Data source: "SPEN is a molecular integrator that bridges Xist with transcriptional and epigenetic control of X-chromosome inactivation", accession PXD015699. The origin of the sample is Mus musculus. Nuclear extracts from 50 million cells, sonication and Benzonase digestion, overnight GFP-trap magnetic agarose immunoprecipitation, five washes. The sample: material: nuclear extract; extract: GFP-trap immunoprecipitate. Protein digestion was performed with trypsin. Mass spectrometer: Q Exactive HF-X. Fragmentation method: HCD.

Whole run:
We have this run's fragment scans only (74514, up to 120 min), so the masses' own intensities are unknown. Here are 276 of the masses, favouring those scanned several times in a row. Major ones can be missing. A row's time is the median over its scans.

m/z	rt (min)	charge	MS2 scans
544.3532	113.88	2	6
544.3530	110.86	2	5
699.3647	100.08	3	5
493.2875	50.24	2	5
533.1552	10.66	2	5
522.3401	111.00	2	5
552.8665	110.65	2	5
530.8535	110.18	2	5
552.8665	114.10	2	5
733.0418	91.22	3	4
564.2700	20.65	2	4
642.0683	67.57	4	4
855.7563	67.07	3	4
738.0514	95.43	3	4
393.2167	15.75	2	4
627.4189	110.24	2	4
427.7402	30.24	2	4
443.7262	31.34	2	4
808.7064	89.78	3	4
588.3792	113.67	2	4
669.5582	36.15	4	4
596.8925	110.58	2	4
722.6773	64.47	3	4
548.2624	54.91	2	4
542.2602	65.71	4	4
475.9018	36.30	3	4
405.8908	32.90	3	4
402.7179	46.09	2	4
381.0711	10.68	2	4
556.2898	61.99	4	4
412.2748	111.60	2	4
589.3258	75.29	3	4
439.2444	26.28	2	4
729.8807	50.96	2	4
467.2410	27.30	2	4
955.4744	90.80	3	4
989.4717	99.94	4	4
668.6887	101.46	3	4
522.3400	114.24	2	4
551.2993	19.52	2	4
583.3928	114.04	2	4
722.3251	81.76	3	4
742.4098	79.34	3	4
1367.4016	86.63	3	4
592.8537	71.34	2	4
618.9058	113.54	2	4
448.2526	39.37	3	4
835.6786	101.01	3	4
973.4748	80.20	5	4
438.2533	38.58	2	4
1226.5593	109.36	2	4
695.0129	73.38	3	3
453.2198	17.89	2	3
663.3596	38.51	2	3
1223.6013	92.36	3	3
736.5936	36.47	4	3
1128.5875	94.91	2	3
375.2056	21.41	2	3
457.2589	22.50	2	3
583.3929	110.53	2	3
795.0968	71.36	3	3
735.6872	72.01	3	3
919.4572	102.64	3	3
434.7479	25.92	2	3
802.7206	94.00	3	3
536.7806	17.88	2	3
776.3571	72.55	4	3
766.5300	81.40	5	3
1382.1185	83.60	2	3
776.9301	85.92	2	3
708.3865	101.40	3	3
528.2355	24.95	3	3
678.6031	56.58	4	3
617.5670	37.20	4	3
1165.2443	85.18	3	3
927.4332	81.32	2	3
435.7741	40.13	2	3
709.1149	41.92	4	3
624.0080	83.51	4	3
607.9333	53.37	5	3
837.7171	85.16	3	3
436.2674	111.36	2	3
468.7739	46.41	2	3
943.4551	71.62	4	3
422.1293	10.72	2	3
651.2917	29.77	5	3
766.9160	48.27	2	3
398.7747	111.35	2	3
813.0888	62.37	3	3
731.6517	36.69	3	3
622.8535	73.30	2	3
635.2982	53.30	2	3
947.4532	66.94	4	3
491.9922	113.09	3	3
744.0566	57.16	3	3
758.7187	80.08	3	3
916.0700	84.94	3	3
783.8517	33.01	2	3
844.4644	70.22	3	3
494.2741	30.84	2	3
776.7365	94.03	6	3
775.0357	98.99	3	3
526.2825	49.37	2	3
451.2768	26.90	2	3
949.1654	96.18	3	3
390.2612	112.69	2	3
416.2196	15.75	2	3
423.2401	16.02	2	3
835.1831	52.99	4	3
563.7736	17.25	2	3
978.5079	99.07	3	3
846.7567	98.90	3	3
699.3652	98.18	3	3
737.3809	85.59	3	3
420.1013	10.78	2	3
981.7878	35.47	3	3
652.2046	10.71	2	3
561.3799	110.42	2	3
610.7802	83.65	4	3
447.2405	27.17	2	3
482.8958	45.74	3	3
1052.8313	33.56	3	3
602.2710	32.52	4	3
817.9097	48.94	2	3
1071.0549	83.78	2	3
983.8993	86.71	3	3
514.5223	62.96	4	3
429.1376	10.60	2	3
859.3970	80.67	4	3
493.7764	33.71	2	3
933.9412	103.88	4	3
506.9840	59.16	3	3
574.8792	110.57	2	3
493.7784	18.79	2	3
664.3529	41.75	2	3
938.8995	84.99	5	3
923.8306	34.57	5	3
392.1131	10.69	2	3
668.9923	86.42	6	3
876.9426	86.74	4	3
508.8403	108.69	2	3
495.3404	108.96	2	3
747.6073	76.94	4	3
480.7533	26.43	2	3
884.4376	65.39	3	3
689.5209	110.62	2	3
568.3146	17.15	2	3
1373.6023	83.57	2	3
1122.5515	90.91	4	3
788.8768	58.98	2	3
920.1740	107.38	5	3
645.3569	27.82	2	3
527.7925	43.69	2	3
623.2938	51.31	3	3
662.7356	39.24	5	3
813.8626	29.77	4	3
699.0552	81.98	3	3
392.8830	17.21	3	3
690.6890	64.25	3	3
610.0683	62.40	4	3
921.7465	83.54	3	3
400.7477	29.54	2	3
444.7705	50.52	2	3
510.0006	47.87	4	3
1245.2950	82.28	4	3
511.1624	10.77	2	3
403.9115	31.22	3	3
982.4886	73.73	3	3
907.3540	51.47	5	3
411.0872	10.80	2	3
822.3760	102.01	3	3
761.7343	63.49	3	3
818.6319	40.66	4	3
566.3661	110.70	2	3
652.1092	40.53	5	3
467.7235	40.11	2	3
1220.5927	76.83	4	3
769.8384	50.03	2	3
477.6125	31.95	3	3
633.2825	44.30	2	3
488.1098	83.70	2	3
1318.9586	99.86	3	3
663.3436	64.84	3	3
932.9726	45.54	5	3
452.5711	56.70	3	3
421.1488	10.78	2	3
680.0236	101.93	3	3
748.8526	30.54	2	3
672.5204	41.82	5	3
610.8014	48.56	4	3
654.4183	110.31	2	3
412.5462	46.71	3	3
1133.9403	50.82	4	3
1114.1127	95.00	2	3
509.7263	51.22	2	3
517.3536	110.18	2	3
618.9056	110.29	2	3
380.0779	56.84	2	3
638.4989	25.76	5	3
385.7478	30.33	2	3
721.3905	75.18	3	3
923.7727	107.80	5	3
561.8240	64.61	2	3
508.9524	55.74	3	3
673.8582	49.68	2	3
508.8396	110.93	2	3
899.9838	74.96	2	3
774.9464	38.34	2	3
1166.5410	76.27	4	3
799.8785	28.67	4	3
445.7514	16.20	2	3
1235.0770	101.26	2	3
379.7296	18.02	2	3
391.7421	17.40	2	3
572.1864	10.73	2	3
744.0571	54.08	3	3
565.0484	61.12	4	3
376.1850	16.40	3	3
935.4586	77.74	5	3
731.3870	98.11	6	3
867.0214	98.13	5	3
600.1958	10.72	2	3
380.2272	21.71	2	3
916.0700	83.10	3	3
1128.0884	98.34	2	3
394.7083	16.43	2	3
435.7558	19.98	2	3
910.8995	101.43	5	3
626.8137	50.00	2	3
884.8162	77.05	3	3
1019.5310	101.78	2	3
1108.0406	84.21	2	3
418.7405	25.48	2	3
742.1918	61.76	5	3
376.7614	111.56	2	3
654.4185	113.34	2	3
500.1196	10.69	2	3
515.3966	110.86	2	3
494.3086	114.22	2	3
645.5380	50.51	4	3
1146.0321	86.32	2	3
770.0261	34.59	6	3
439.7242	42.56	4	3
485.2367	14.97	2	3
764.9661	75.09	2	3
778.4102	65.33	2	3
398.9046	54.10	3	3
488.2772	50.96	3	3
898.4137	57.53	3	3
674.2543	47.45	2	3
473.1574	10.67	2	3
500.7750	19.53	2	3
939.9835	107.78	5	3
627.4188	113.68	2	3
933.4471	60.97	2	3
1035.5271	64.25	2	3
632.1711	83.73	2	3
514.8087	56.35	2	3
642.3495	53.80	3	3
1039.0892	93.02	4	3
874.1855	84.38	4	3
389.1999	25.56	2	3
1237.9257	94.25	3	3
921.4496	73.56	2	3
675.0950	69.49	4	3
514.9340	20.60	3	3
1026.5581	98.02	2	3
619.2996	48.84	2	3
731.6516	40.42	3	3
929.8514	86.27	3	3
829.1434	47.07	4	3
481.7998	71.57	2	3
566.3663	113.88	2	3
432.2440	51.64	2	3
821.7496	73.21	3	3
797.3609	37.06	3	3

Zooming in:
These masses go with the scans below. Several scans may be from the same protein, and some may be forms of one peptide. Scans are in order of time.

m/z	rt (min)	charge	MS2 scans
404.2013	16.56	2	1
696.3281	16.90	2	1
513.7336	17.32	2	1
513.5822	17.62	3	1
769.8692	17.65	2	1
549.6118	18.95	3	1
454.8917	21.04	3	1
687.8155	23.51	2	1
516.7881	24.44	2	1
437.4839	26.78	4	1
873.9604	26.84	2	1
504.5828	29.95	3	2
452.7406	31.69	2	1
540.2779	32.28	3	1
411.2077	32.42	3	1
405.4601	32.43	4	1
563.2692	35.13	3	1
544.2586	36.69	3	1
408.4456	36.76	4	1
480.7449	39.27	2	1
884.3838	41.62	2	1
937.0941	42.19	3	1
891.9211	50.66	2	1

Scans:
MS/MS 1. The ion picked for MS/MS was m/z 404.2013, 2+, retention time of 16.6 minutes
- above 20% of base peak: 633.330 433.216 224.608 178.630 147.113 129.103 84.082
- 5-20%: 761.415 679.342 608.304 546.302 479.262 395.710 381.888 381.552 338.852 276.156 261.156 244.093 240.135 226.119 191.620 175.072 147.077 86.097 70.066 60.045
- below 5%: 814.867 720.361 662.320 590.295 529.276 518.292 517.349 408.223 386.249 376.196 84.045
Proposed sequence: SSSLGSNR [99%]
Fragment matches:
433.216,y4
633.330,y6
147.077,a2
175.072,b2
244.093,b3-H2O
86.097,imm(L/I)
546.302,y5
60.045,a1
376.196,y3
529.276,y5-NH3
720.361,y7

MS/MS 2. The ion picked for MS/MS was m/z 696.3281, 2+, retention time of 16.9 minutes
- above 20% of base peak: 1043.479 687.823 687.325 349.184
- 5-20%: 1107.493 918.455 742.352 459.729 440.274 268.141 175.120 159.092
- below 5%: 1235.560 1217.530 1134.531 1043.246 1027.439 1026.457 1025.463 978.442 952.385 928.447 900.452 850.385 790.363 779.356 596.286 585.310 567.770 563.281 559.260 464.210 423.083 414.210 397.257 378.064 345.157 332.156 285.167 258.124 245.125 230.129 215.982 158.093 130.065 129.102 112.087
Proposed sequence: QREQAESVDSSR [99%]
Fragment matches:
687.823,p-NH3^2
687.325,p-H2O^2
349.184,y3
1043.479,b9
175.120,y1
1107.493,y10
268.141,b2-NH3
742.352,b6
158.093,y1-NH3
850.385,y8
1026.457,b9-NH3
464.210,y4
285.167,b2
928.447,b8
779.356,y7
245.125,y2-NH3
1025.463,b9-H2O
414.210,b3
978.442,y9
332.156,y3-NH3
1217.530,b11
112.087,imm(R-NH3)
563.281,y5
900.452,a8
596.286,b5-NH3

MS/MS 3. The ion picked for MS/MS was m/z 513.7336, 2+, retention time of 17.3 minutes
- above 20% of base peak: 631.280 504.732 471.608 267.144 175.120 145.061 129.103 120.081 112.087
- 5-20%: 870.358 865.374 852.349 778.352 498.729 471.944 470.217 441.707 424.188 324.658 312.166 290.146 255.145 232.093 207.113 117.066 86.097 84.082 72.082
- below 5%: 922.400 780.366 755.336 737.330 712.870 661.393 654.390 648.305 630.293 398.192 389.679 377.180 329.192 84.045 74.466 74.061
Proposed sequence: SGSFDSRDR [99%]
Fragment matches:
175.120,y1
267.144,y4^2
504.732,p-H2O^2
145.061,b2
631.280,y5-NH3
120.081,imm(F)
112.087,imm(R-NH3)
852.349,b8
232.093,b3
117.066,a2
778.352,y6-NH3
441.707,y7^2
470.217,y8^2
290.146,y2
865.374,y7-NH3
324.658,y5^2
389.679,y6-NH3^2
398.192,y6^2
648.305,y5
737.330,b7
922.400,y8-NH3
630.293,y5-H2O

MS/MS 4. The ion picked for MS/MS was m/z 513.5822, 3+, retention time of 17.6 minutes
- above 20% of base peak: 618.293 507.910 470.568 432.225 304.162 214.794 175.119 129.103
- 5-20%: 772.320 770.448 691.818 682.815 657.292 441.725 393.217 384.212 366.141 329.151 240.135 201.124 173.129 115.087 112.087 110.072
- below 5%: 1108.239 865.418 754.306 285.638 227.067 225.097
Proposed sequence: EDRIPRDSHEER [90%]
Fragment matches:
507.910,p-NH3^3
304.162,y2
175.119,y1
432.225,y10^3
618.293,b10^2
470.568,y11^3
682.815,b11^2
110.072,imm(H)
112.087,imm(R-NH3)
657.292,y5
441.725,b7^2
772.320,y6
329.151,y5^2
384.212,b6^2
285.638,y4^2
227.067,b2-H2O
754.306,y6-H2O
225.097,internal SH
865.418,b7-NH3

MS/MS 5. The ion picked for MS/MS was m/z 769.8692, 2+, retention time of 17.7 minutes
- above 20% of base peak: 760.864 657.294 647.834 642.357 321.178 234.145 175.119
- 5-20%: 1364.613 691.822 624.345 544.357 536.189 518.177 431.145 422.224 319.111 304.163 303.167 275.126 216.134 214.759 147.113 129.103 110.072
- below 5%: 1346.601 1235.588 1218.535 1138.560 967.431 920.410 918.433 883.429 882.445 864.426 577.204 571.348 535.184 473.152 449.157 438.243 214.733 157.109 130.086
The same neutral mass as scan 4, in a different charge state and at about the same time. Recurring here: that scan's y1, y2 and y5.
Proposed sequence: EDRIPRDSHEER [90%]
Fragment matches:
760.864,p-H2O^2
175.119,y1
647.834,y10^2
657.294,y5
304.163,y2
1364.613,b11
110.072,imm(H)
1346.601,b11-H2O
864.426,b7-H2O
882.445,b7
157.109,y1-H2O
1218.535,b10-NH3
1138.560,y9
1235.588,b10

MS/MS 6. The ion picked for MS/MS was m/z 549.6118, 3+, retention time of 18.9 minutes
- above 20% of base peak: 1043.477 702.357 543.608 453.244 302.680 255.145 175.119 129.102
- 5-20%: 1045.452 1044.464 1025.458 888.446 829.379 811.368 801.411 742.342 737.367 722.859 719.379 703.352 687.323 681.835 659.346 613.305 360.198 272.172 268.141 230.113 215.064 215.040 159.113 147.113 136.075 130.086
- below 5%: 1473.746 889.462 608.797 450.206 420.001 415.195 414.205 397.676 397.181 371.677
Relative to scan 2, this peptide measures about 255.17 Da heavier. Recurring here: scan 2's b3, b6, b9 and y1. Moved by the same mass: that scan's y4 to 719.379 (y6 here).
Proposed sequence: QREQAESVDSSRVR [99%]
Fragment matches:
302.680,y5^2
543.608,p-H2O^3
175.119,y1
1043.477,b9
702.357,y6-NH3
453.244,y8^2
742.342,b6
681.835,y12^2
829.379,b7
613.305,b5
268.141,b2-NH3
888.446,y8-NH3
687.323,b12^2
811.368,b7-H2O
1025.458,b9-H2O
719.379,y6
608.797,y11-NH3^2
397.181,b3-NH3
415.195,b7^2
414.205,b3
371.677,b6^2

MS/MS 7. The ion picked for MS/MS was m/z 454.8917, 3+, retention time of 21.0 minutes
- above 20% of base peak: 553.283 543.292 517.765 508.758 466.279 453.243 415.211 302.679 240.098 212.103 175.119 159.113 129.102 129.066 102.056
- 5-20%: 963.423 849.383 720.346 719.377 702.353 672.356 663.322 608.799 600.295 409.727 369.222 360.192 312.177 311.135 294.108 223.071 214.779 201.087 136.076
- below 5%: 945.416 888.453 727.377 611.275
Against scan 6, this peptide measures about 284.16 Da lighter. The peaks in common include scan 6's y1, y5^2, y6 and y8^2.
Proposed sequence: EQAESVDSSRVR [99%]
Fragment matches:
553.283,y10^2
453.243,y8^2
175.119,y1
240.098,b2-H2O
302.679,y5^2
517.765,y9^2
508.758,y9-H2O^2
102.056,a1
409.727,y7^2
201.087,internal AE
360.192,y6^2
311.135,b3-H2O
702.353,y6-NH3
608.799,y11-NH3^2
719.377,y6
888.453,y8-NH3
Likely interfering peptide: NSSINEGSTYHR (3+), giving y2 312.177, y5 663.322, y6 720.346, y7 849.383, y8 963.423

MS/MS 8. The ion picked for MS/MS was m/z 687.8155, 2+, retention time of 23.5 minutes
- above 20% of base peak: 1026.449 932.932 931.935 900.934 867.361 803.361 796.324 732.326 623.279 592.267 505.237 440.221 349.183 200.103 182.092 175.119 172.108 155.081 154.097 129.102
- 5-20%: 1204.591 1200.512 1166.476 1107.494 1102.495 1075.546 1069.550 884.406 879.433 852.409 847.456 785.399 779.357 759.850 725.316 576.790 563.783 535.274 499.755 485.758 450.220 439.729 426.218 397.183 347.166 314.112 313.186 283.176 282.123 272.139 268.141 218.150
Compared with scan 2, this peptide measures about 17.03 Da lighter. Recurring here: scan 2's y1, y3, y7 and y10. Shifted by that mass: scan 2's b2 to 268.141, b3 to 397.183, b6 to 725.316, b9 to 1026.449, b11 to 1200.512.
Proposed sequence: (pyro)-QREQAESVDSSR [99%]
Fragment matches:
349.183,y3
175.119,y1
1026.449,b9
268.141,b2
725.316,b6
779.357,y7
397.183,b3
1107.494,y10
1200.512,b11

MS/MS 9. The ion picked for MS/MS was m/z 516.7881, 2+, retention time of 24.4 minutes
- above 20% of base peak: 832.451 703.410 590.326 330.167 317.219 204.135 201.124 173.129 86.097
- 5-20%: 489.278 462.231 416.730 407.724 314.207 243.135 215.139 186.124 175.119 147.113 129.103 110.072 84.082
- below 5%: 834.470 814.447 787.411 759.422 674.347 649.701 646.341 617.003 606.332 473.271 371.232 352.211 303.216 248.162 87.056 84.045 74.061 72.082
Proposed sequence: SLEITGERK [99%]
Fragment matches:
173.129,a2
201.124,b2
86.097,imm(L/I)
590.326,y5
832.451,y7
330.167,b3
703.410,y6
129.103,y1-H2O
147.113,y1
489.278,y4
407.724,y7-H2O^2
215.139,internal IT
416.730,y7^2
84.082,imm(K-NH3)
243.135,internal LE
473.271,y8^2
303.216,y2
352.211,y6^2
814.447,y7-H2O
74.061,imm(T)
84.045,imm(E-H2O)

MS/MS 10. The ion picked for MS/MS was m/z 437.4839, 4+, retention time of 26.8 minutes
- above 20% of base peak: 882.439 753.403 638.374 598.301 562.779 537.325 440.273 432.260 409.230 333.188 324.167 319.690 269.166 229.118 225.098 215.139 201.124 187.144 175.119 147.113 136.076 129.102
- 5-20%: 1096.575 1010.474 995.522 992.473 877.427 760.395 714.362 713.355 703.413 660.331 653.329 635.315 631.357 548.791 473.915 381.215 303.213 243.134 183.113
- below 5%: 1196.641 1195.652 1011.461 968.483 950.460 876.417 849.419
Proposed sequence: VEVSHVTLEDTPHRK [99%]
Fragment matches:
201.124,a2
537.325,y4
269.166,y4^2
129.102,y1-H2O
225.098,internal SH
215.139,internal TL
187.144,internal TL-CO
319.690,y5^2
324.167,internal VSH
229.118,b2
147.113,y1
638.374,y5
440.273,y3
753.403,y6
882.439,y7
548.791,y9^2
243.134,internal LE
473.915,y12^3
303.213,y2
1096.575,y9
995.522,y8
1195.652,y10

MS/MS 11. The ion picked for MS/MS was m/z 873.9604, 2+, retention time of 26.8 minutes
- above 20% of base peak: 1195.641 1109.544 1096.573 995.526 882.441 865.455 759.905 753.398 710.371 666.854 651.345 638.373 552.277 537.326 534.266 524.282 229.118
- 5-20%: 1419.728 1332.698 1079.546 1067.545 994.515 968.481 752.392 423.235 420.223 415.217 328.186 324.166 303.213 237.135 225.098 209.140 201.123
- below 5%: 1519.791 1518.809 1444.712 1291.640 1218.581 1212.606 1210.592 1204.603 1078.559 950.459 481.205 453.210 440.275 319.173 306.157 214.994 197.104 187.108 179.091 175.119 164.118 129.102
Same neutral mass as scan 10, at another charge and at about the same time. The peaks in common include scan 10's y3, y4, y5, y6, y7, y8, y9 and y10.
Proposed sequence: VEVSHVTLEDTPHRK [99%]
Fragment matches:
1096.573,y9
638.373,y5
651.345,b6
552.277,b5
1195.641,y10
229.118,b2
537.326,y4
524.282,a5
882.441,y7
710.371,y12^2
534.266,b5-H2O
1109.544,b10
995.526,y8
759.905,y13^2
753.398,y6
666.854,y11^2
324.166,internal VSH
1419.728,y12
752.392,b7
225.098,internal SH
1332.698,y11
201.123,a2
237.135,internal HV
303.213,y2
328.186,b3
423.235,internal VSHV
994.515,b9
209.140,internal HV-CO
1079.546,y9-NH3
415.217,b4
1078.559,y9-H2O
1210.592,b11
306.157,internal VSH-H2O
453.210,internal EVSH
187.108,internal VS
197.104,internal SH-CO
440.275,y3
1518.809,y13
129.102,y1-H2O
1444.712,b13

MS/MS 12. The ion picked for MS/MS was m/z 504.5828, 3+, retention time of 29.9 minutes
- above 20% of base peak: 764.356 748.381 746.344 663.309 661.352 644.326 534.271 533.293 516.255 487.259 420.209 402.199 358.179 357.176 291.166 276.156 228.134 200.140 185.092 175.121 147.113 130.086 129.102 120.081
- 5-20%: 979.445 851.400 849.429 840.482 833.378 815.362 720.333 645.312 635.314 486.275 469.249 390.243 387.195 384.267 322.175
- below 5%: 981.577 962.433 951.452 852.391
Proposed sequence: ERTFETSQLESGK [99%]
Fragment matches:
129.102,y1-H2O
291.166,y3
533.293,y5
663.309,b5
147.113,y1
120.081,imm(F)
644.326,y6-NH3
420.209,y4
130.086,y1-NH3
534.271,b4
402.199,y4-H2O
661.352,y6
748.381,y7
516.255,b4-H2O
746.344,b6-H2O
764.356,b6
635.314,a5
833.378,b7-H2O
979.445,b8
849.429,y8
322.175,y6-H2O^2
387.195,b3
951.452,a8

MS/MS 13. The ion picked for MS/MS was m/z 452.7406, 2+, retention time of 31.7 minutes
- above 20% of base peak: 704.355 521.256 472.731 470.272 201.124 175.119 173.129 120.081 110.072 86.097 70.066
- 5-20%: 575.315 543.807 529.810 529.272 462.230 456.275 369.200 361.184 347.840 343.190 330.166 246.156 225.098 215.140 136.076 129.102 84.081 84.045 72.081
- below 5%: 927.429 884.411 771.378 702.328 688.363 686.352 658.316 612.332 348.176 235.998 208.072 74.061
Against scan 9, the neutral mass is about 128.10 Da lighter. Recurring here: that scan's b2 and b3. Shifted by that mass: that scan's y2 to 175.119 (y1 here), y4 to 361.184 (y3 here), y5 to 462.230 (y4 here), y6 to 575.315 (y5 here), y7 to 704.355 (y6 here).
Proposed sequence: SLEITGER [99%]
Fragment matches:
173.129,a2
86.097,imm(L/I)
175.119,y1
201.124,b2
704.355,y6
462.230,y4
575.315,y5
361.184,y3
330.166,b3
84.045,imm(E-H2O)
74.061,imm(T)
686.352,y6-H2O

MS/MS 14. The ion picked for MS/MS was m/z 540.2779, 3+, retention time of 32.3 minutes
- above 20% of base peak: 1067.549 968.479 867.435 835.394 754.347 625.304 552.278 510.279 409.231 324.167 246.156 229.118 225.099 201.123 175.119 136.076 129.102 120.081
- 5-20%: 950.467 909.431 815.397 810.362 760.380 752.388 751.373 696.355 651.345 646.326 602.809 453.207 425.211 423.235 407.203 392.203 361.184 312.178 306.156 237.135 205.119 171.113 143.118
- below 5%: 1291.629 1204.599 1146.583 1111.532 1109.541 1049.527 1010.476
Compared with scan 11, the neutral mass is about 128.09 Da lighter. The peaks in common include scan 11's b2, b5, b6, b7 and b10. Moved by the same mass: scan 11's y2 to 175.119 (y1 here), y3 to 312.178 (y2 here), y4 to 409.231 (y3 here), y5 to 510.279 (y4 here), y6 to 625.304 (y5 here).
Proposed sequence: VEVSHVTLEDTPHR [99%]
Fragment matches:
201.123,a2
175.119,y1
409.231,y3
968.479,y8
229.118,b2
510.279,y4
324.167,internal VSH
625.304,y5
754.347,y6
1067.549,y9
225.099,internal SH
552.278,b5
867.435,y7
205.119,y3^2
752.388,b7
760.380,y13^2
237.135,internal HV
602.809,y10^2
312.178,y2
751.373,y13-H2O^2
453.207,internal EVSH
306.156,internal VSH-H2O
423.235,internal VSHV
651.345,b6
646.326,y11^2
425.211,y7-H2O^2
950.467,y8-H2O
392.203,y3-NH3
1109.541,b10
1049.527,y9-H2O
1291.629,y11
1204.599,y10

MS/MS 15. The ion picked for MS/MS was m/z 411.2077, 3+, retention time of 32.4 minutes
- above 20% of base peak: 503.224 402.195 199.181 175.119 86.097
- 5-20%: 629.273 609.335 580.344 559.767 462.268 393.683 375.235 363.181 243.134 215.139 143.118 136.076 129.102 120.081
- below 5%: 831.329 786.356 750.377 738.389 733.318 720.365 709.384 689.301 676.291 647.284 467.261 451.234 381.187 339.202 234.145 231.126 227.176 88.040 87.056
Proposed sequence: LISDPMERDR [99%]
Fragment matches:
402.195,y6^2
86.097,imm(L/I)
199.181,a2
175.119,y1
503.224,y8^2
393.683,y6-NH3^2
559.767,y9^2
629.273,internal PMERD
227.176,b2
689.301,y5-NH3
88.040,imm(D)

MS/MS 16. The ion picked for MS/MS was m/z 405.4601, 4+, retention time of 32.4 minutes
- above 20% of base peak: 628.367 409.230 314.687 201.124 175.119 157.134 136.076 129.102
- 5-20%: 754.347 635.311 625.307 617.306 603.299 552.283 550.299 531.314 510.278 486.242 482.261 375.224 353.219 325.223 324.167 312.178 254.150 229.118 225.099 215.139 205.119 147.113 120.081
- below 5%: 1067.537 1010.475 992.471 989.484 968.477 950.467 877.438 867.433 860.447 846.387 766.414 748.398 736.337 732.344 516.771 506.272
The same neutral mass as scan 14, at another charge and at about the same time. Shared peaks include that scan's y2, y3, y3^2, y4, y5, y6, y7 and y8.
Proposed sequence: VEVSHVTLEDTPHR [99%]
Fragment matches:
409.230,y3
201.124,a2
175.119,y1
510.278,y4
205.119,y3^2
625.307,y5
312.178,y2
229.118,b2
754.347,y6
324.167,internal VSH
552.283,b5
736.337,y6-H2O
968.477,y8
867.433,y7
950.467,y8-H2O

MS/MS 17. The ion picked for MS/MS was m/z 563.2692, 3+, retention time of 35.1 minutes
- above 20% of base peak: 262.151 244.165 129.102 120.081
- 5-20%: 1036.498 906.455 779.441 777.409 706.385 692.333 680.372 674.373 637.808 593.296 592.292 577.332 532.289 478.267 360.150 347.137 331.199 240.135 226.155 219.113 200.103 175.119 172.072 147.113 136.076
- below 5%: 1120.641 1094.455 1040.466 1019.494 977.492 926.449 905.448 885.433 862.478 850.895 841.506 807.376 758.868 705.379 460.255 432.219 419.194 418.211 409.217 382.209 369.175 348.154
Proposed sequence: GNLETHEDSQVFSPK [99%]
Fragment matches:
120.081,imm(F)
244.165,y2
129.102,y1-H2O
172.072,b2
147.113,y1
577.332,y5
226.155,y2-H2O
331.199,y3
478.267,y4
637.808,y11^2
1036.498,y9
758.868,y13^2
460.255,y4-H2O
807.376,y14-NH3^2

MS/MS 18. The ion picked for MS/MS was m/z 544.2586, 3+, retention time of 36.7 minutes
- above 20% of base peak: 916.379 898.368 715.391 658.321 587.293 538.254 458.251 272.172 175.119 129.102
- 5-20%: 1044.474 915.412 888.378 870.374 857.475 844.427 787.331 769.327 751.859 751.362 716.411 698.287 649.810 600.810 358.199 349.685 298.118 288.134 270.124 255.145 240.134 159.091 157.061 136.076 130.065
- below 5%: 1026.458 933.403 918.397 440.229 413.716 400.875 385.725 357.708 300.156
Proposed sequence: EWDREAEKEWPR [99%]
Fragment matches:
587.293,y4
458.251,y3
272.172,y2
538.254,p-H2O^3
175.119,y1
898.368,b7-H2O
916.379,b7
715.391,y5
658.321,y10^2
769.327,b6-H2O
698.287,b5-H2O
751.859,y11^2+i
751.362,y11^2
159.091,imm(W)
288.134,a2
255.145,y2-NH3
298.118,b2-H2O
787.331,b6
358.199,y5^2
600.810,y9^2
888.378,a7
649.810,y10-NH3^2
349.685,y5-NH3^2
1044.474,b8
844.427,y6
400.875,y9^3
1026.458,b8-H2O
413.716,y6-H2O^2

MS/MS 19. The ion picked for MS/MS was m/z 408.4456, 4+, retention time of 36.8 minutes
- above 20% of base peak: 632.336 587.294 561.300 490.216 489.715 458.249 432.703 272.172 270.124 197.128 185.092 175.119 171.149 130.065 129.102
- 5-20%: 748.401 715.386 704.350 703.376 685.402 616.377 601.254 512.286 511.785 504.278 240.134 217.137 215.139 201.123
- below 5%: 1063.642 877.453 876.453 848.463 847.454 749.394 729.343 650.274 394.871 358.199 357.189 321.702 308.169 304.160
The same neutral mass as scan 18, at another charge and at about the same time. The peaks in common include that scan's y1, y2, y3, y4, y5 and y5^2.
Proposed sequence: EWDREAEKEWPR [90%]
Fragment matches:
272.172,y2
175.119,y1
458.249,y3
587.294,y4
715.386,y5
358.199,y5^2

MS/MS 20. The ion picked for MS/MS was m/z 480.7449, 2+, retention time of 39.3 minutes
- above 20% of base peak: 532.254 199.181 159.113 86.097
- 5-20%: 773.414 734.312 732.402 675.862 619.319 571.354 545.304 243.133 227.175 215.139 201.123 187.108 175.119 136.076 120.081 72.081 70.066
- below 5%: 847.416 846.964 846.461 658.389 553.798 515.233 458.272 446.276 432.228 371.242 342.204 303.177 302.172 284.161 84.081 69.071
Proposed sequence: LISDPMER [75%]
Fragment matches:
86.097,imm(L/I)
199.181,a2
532.254,y4
734.312,y6
175.119,y1
227.175,b2
201.123,internal IS
70.066,imm(P)
515.233,y4-NH3
Likely interfering peptide: SVSDLSVPR (2+), giving b2 187.108, y3 371.242, y4 458.272, y5 571.354, y7 773.414

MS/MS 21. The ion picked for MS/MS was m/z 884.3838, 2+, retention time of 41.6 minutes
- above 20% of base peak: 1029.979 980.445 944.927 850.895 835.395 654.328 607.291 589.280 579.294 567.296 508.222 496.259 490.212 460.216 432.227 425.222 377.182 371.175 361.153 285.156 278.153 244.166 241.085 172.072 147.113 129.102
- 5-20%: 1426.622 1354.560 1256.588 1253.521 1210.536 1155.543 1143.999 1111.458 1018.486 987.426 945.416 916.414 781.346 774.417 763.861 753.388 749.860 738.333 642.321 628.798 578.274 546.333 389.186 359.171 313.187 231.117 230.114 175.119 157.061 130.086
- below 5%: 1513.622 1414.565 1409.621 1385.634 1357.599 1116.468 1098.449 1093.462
Compared with scan 17, the neutral mass is about 79.97 Da heavier. Recurring here: that scan's b2, y1 and y2. Moved by the same mass: scan 17's y9 to 1116.468.
Proposed sequence: GNLETHEDSQVFS(ph)PK [99%]
Fragment matches:
835.395,p-H3PO4^2
244.166,y2
172.072,b2
147.113,y1
129.102,y1-H2O
285.156,b3
1018.486,y9-H3PO4
578.274,y10-H3PO4^2
1155.543,y10-H3PO4
628.798,y11-H3PO4^2
313.187,y3-H3PO4
1210.536,b11
781.346,b7
1256.588,y11-H3PO4
774.417,y7-H3PO4
1426.622,b13-H3PO4
130.086,y1-NH3
749.860,y13-H3PO4^2
987.426,y8
1111.458,b10
1253.521,y10
1354.560,y11
1116.468,y9
1357.599,b12
1093.462,b10-H2O
1098.449,y9-H2O
1385.634,y12-H3PO4

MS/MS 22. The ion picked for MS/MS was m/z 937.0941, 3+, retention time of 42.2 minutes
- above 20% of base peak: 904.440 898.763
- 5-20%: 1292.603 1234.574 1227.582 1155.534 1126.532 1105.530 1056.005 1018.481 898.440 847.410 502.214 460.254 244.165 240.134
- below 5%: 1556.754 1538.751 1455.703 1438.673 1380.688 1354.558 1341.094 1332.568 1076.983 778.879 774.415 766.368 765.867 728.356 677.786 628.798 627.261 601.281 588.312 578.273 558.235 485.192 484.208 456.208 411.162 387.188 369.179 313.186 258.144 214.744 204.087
Proposed sequence: KEEDVGVERGNLETHEDSQVFS(ph)PK [99%]
Fragment matches:
904.440,p-H3PO4^3
244.165,y2
1234.574,b22-H3PO4^2
502.214,b4
1056.005,y19-H3PO4^2
1227.582,y22-H3PO4^2
460.254,y4-H3PO4
1126.532,b20^2
240.134,b2-H2O
847.410,b15^2
1155.534,y10-H3PO4
1018.481,y9-H3PO4
1076.983,b19^2
728.356,b13^2
1455.703,b13
601.281,b5
774.415,y7-H3PO4
411.162,y3
313.186,y3-H3PO4
628.798,y11-H3PO4^2
677.786,y11^2
627.261,y10^2
778.879,b14^2
578.273,y10-H3PO4^2
387.188,b3
258.144,b2
1341.094,y23^2
1354.558,y11
1332.568,y23-NH3^2
558.235,y4
1556.754,b14
484.208,b4-H2O
485.192,b4-NH3
1538.751,b14-H2O
369.179,b3-H2O
1438.673,b13-NH3

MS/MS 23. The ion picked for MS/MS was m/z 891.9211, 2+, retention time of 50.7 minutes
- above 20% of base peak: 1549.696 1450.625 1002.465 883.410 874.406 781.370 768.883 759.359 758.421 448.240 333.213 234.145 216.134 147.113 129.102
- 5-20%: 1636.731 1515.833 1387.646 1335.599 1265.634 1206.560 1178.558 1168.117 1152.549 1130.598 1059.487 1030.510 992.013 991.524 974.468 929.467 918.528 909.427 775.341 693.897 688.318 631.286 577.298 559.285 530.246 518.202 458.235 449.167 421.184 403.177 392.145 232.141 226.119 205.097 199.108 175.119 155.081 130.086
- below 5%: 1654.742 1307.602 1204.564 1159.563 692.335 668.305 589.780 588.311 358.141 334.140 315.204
Proposed sequence: MDRDLGSVQGFEDVSK [99%]
Fragment matches:
234.145,y2
1450.625,b13
129.102,y1-H2O
1002.465,b9
333.213,y3
147.113,y1
874.406,b8
448.240,y4
768.883,y14^2
883.410,p-NH3^2
1549.696,b14
216.134,y2-H2O
781.370,y7
130.086,y1-NH3
1059.487,b10
518.202,b4
1335.599,b12
775.341,b7
1206.560,b11
631.286,b5
449.167,internal GFED
1636.731,b15
205.097,internal GF
1152.549,y11
530.246,b10^2
909.427,y8
392.145,internal FED
974.468,a9
403.177,b3
1178.558,a11
1265.634,y12
1307.602,a12
668.305,b12^2
315.204,y3-H2O
334.140,internal GFE

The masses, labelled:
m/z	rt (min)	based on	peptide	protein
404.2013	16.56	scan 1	SSSLGSNR	Zc3h13
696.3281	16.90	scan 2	QREQAESVDSSR	Zc3h13
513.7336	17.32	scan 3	SGSFDSRDR	Zc3h13
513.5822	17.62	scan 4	EDRIPRDSHEER	Zc3h13
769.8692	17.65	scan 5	EDRIPRDSHEER	Zc3h13
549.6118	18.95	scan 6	QREQAESVDSSRVR	Zc3h13
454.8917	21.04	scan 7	EQAESVDSSRVR	Zc3h13
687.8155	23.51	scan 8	(pyro)-QREQAESVDSSR	Zc3h13
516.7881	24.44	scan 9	SLEITGERK	Zc3h13
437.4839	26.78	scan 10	VEVSHVTLEDTPHRK	Zc3h13
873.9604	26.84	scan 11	VEVSHVTLEDTPHRK	Zc3h13
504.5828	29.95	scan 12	ERTFETSQLESGK	Zc3h13
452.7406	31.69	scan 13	SLEITGER	Zc3h13
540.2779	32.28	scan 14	VEVSHVTLEDTPHR	Zc3h13
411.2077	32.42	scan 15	LISDPMERDR	Zc3h13
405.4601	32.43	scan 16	VEVSHVTLEDTPHR	Zc3h13
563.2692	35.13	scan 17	GNLETHEDSQVFSPK	Zc3h13
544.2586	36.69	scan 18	EWDREAEKEWPR	Zc3h13
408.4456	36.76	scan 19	EWDREAEKEWPR	Zc3h13
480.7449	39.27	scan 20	LISDPMER (uncertain)	Zc3h13, if the peptide is right
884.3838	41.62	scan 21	GNLETHEDSQVFS(ph)PK	Zc3h13
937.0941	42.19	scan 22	KEEDVGVERGNLETHEDSQVFS(ph)PK	Zc3h13
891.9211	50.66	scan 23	MDRDLGSVQGFEDVSK	Zc3h13

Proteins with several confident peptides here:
- Scans 1, 2, 3, 4, 5, 6, 7, 8, 9, 10, 11, 12, 13, 14, 15, 16, 17, 18, 19, 21, 22 and 23: 16 peptides of Zinc finger CCCH domain-containing protein 13 (Zc3h13, E9Q784). These scans cover residues 885-896, 996-1009, 1048-1071, 1233-1247, 1254-1261, 1305-1313, 1355-1363, 1387-1398, 1425-1434, 1437-1449 and 1478-1493 of its 1729 residues. Scan 20 may belong here too.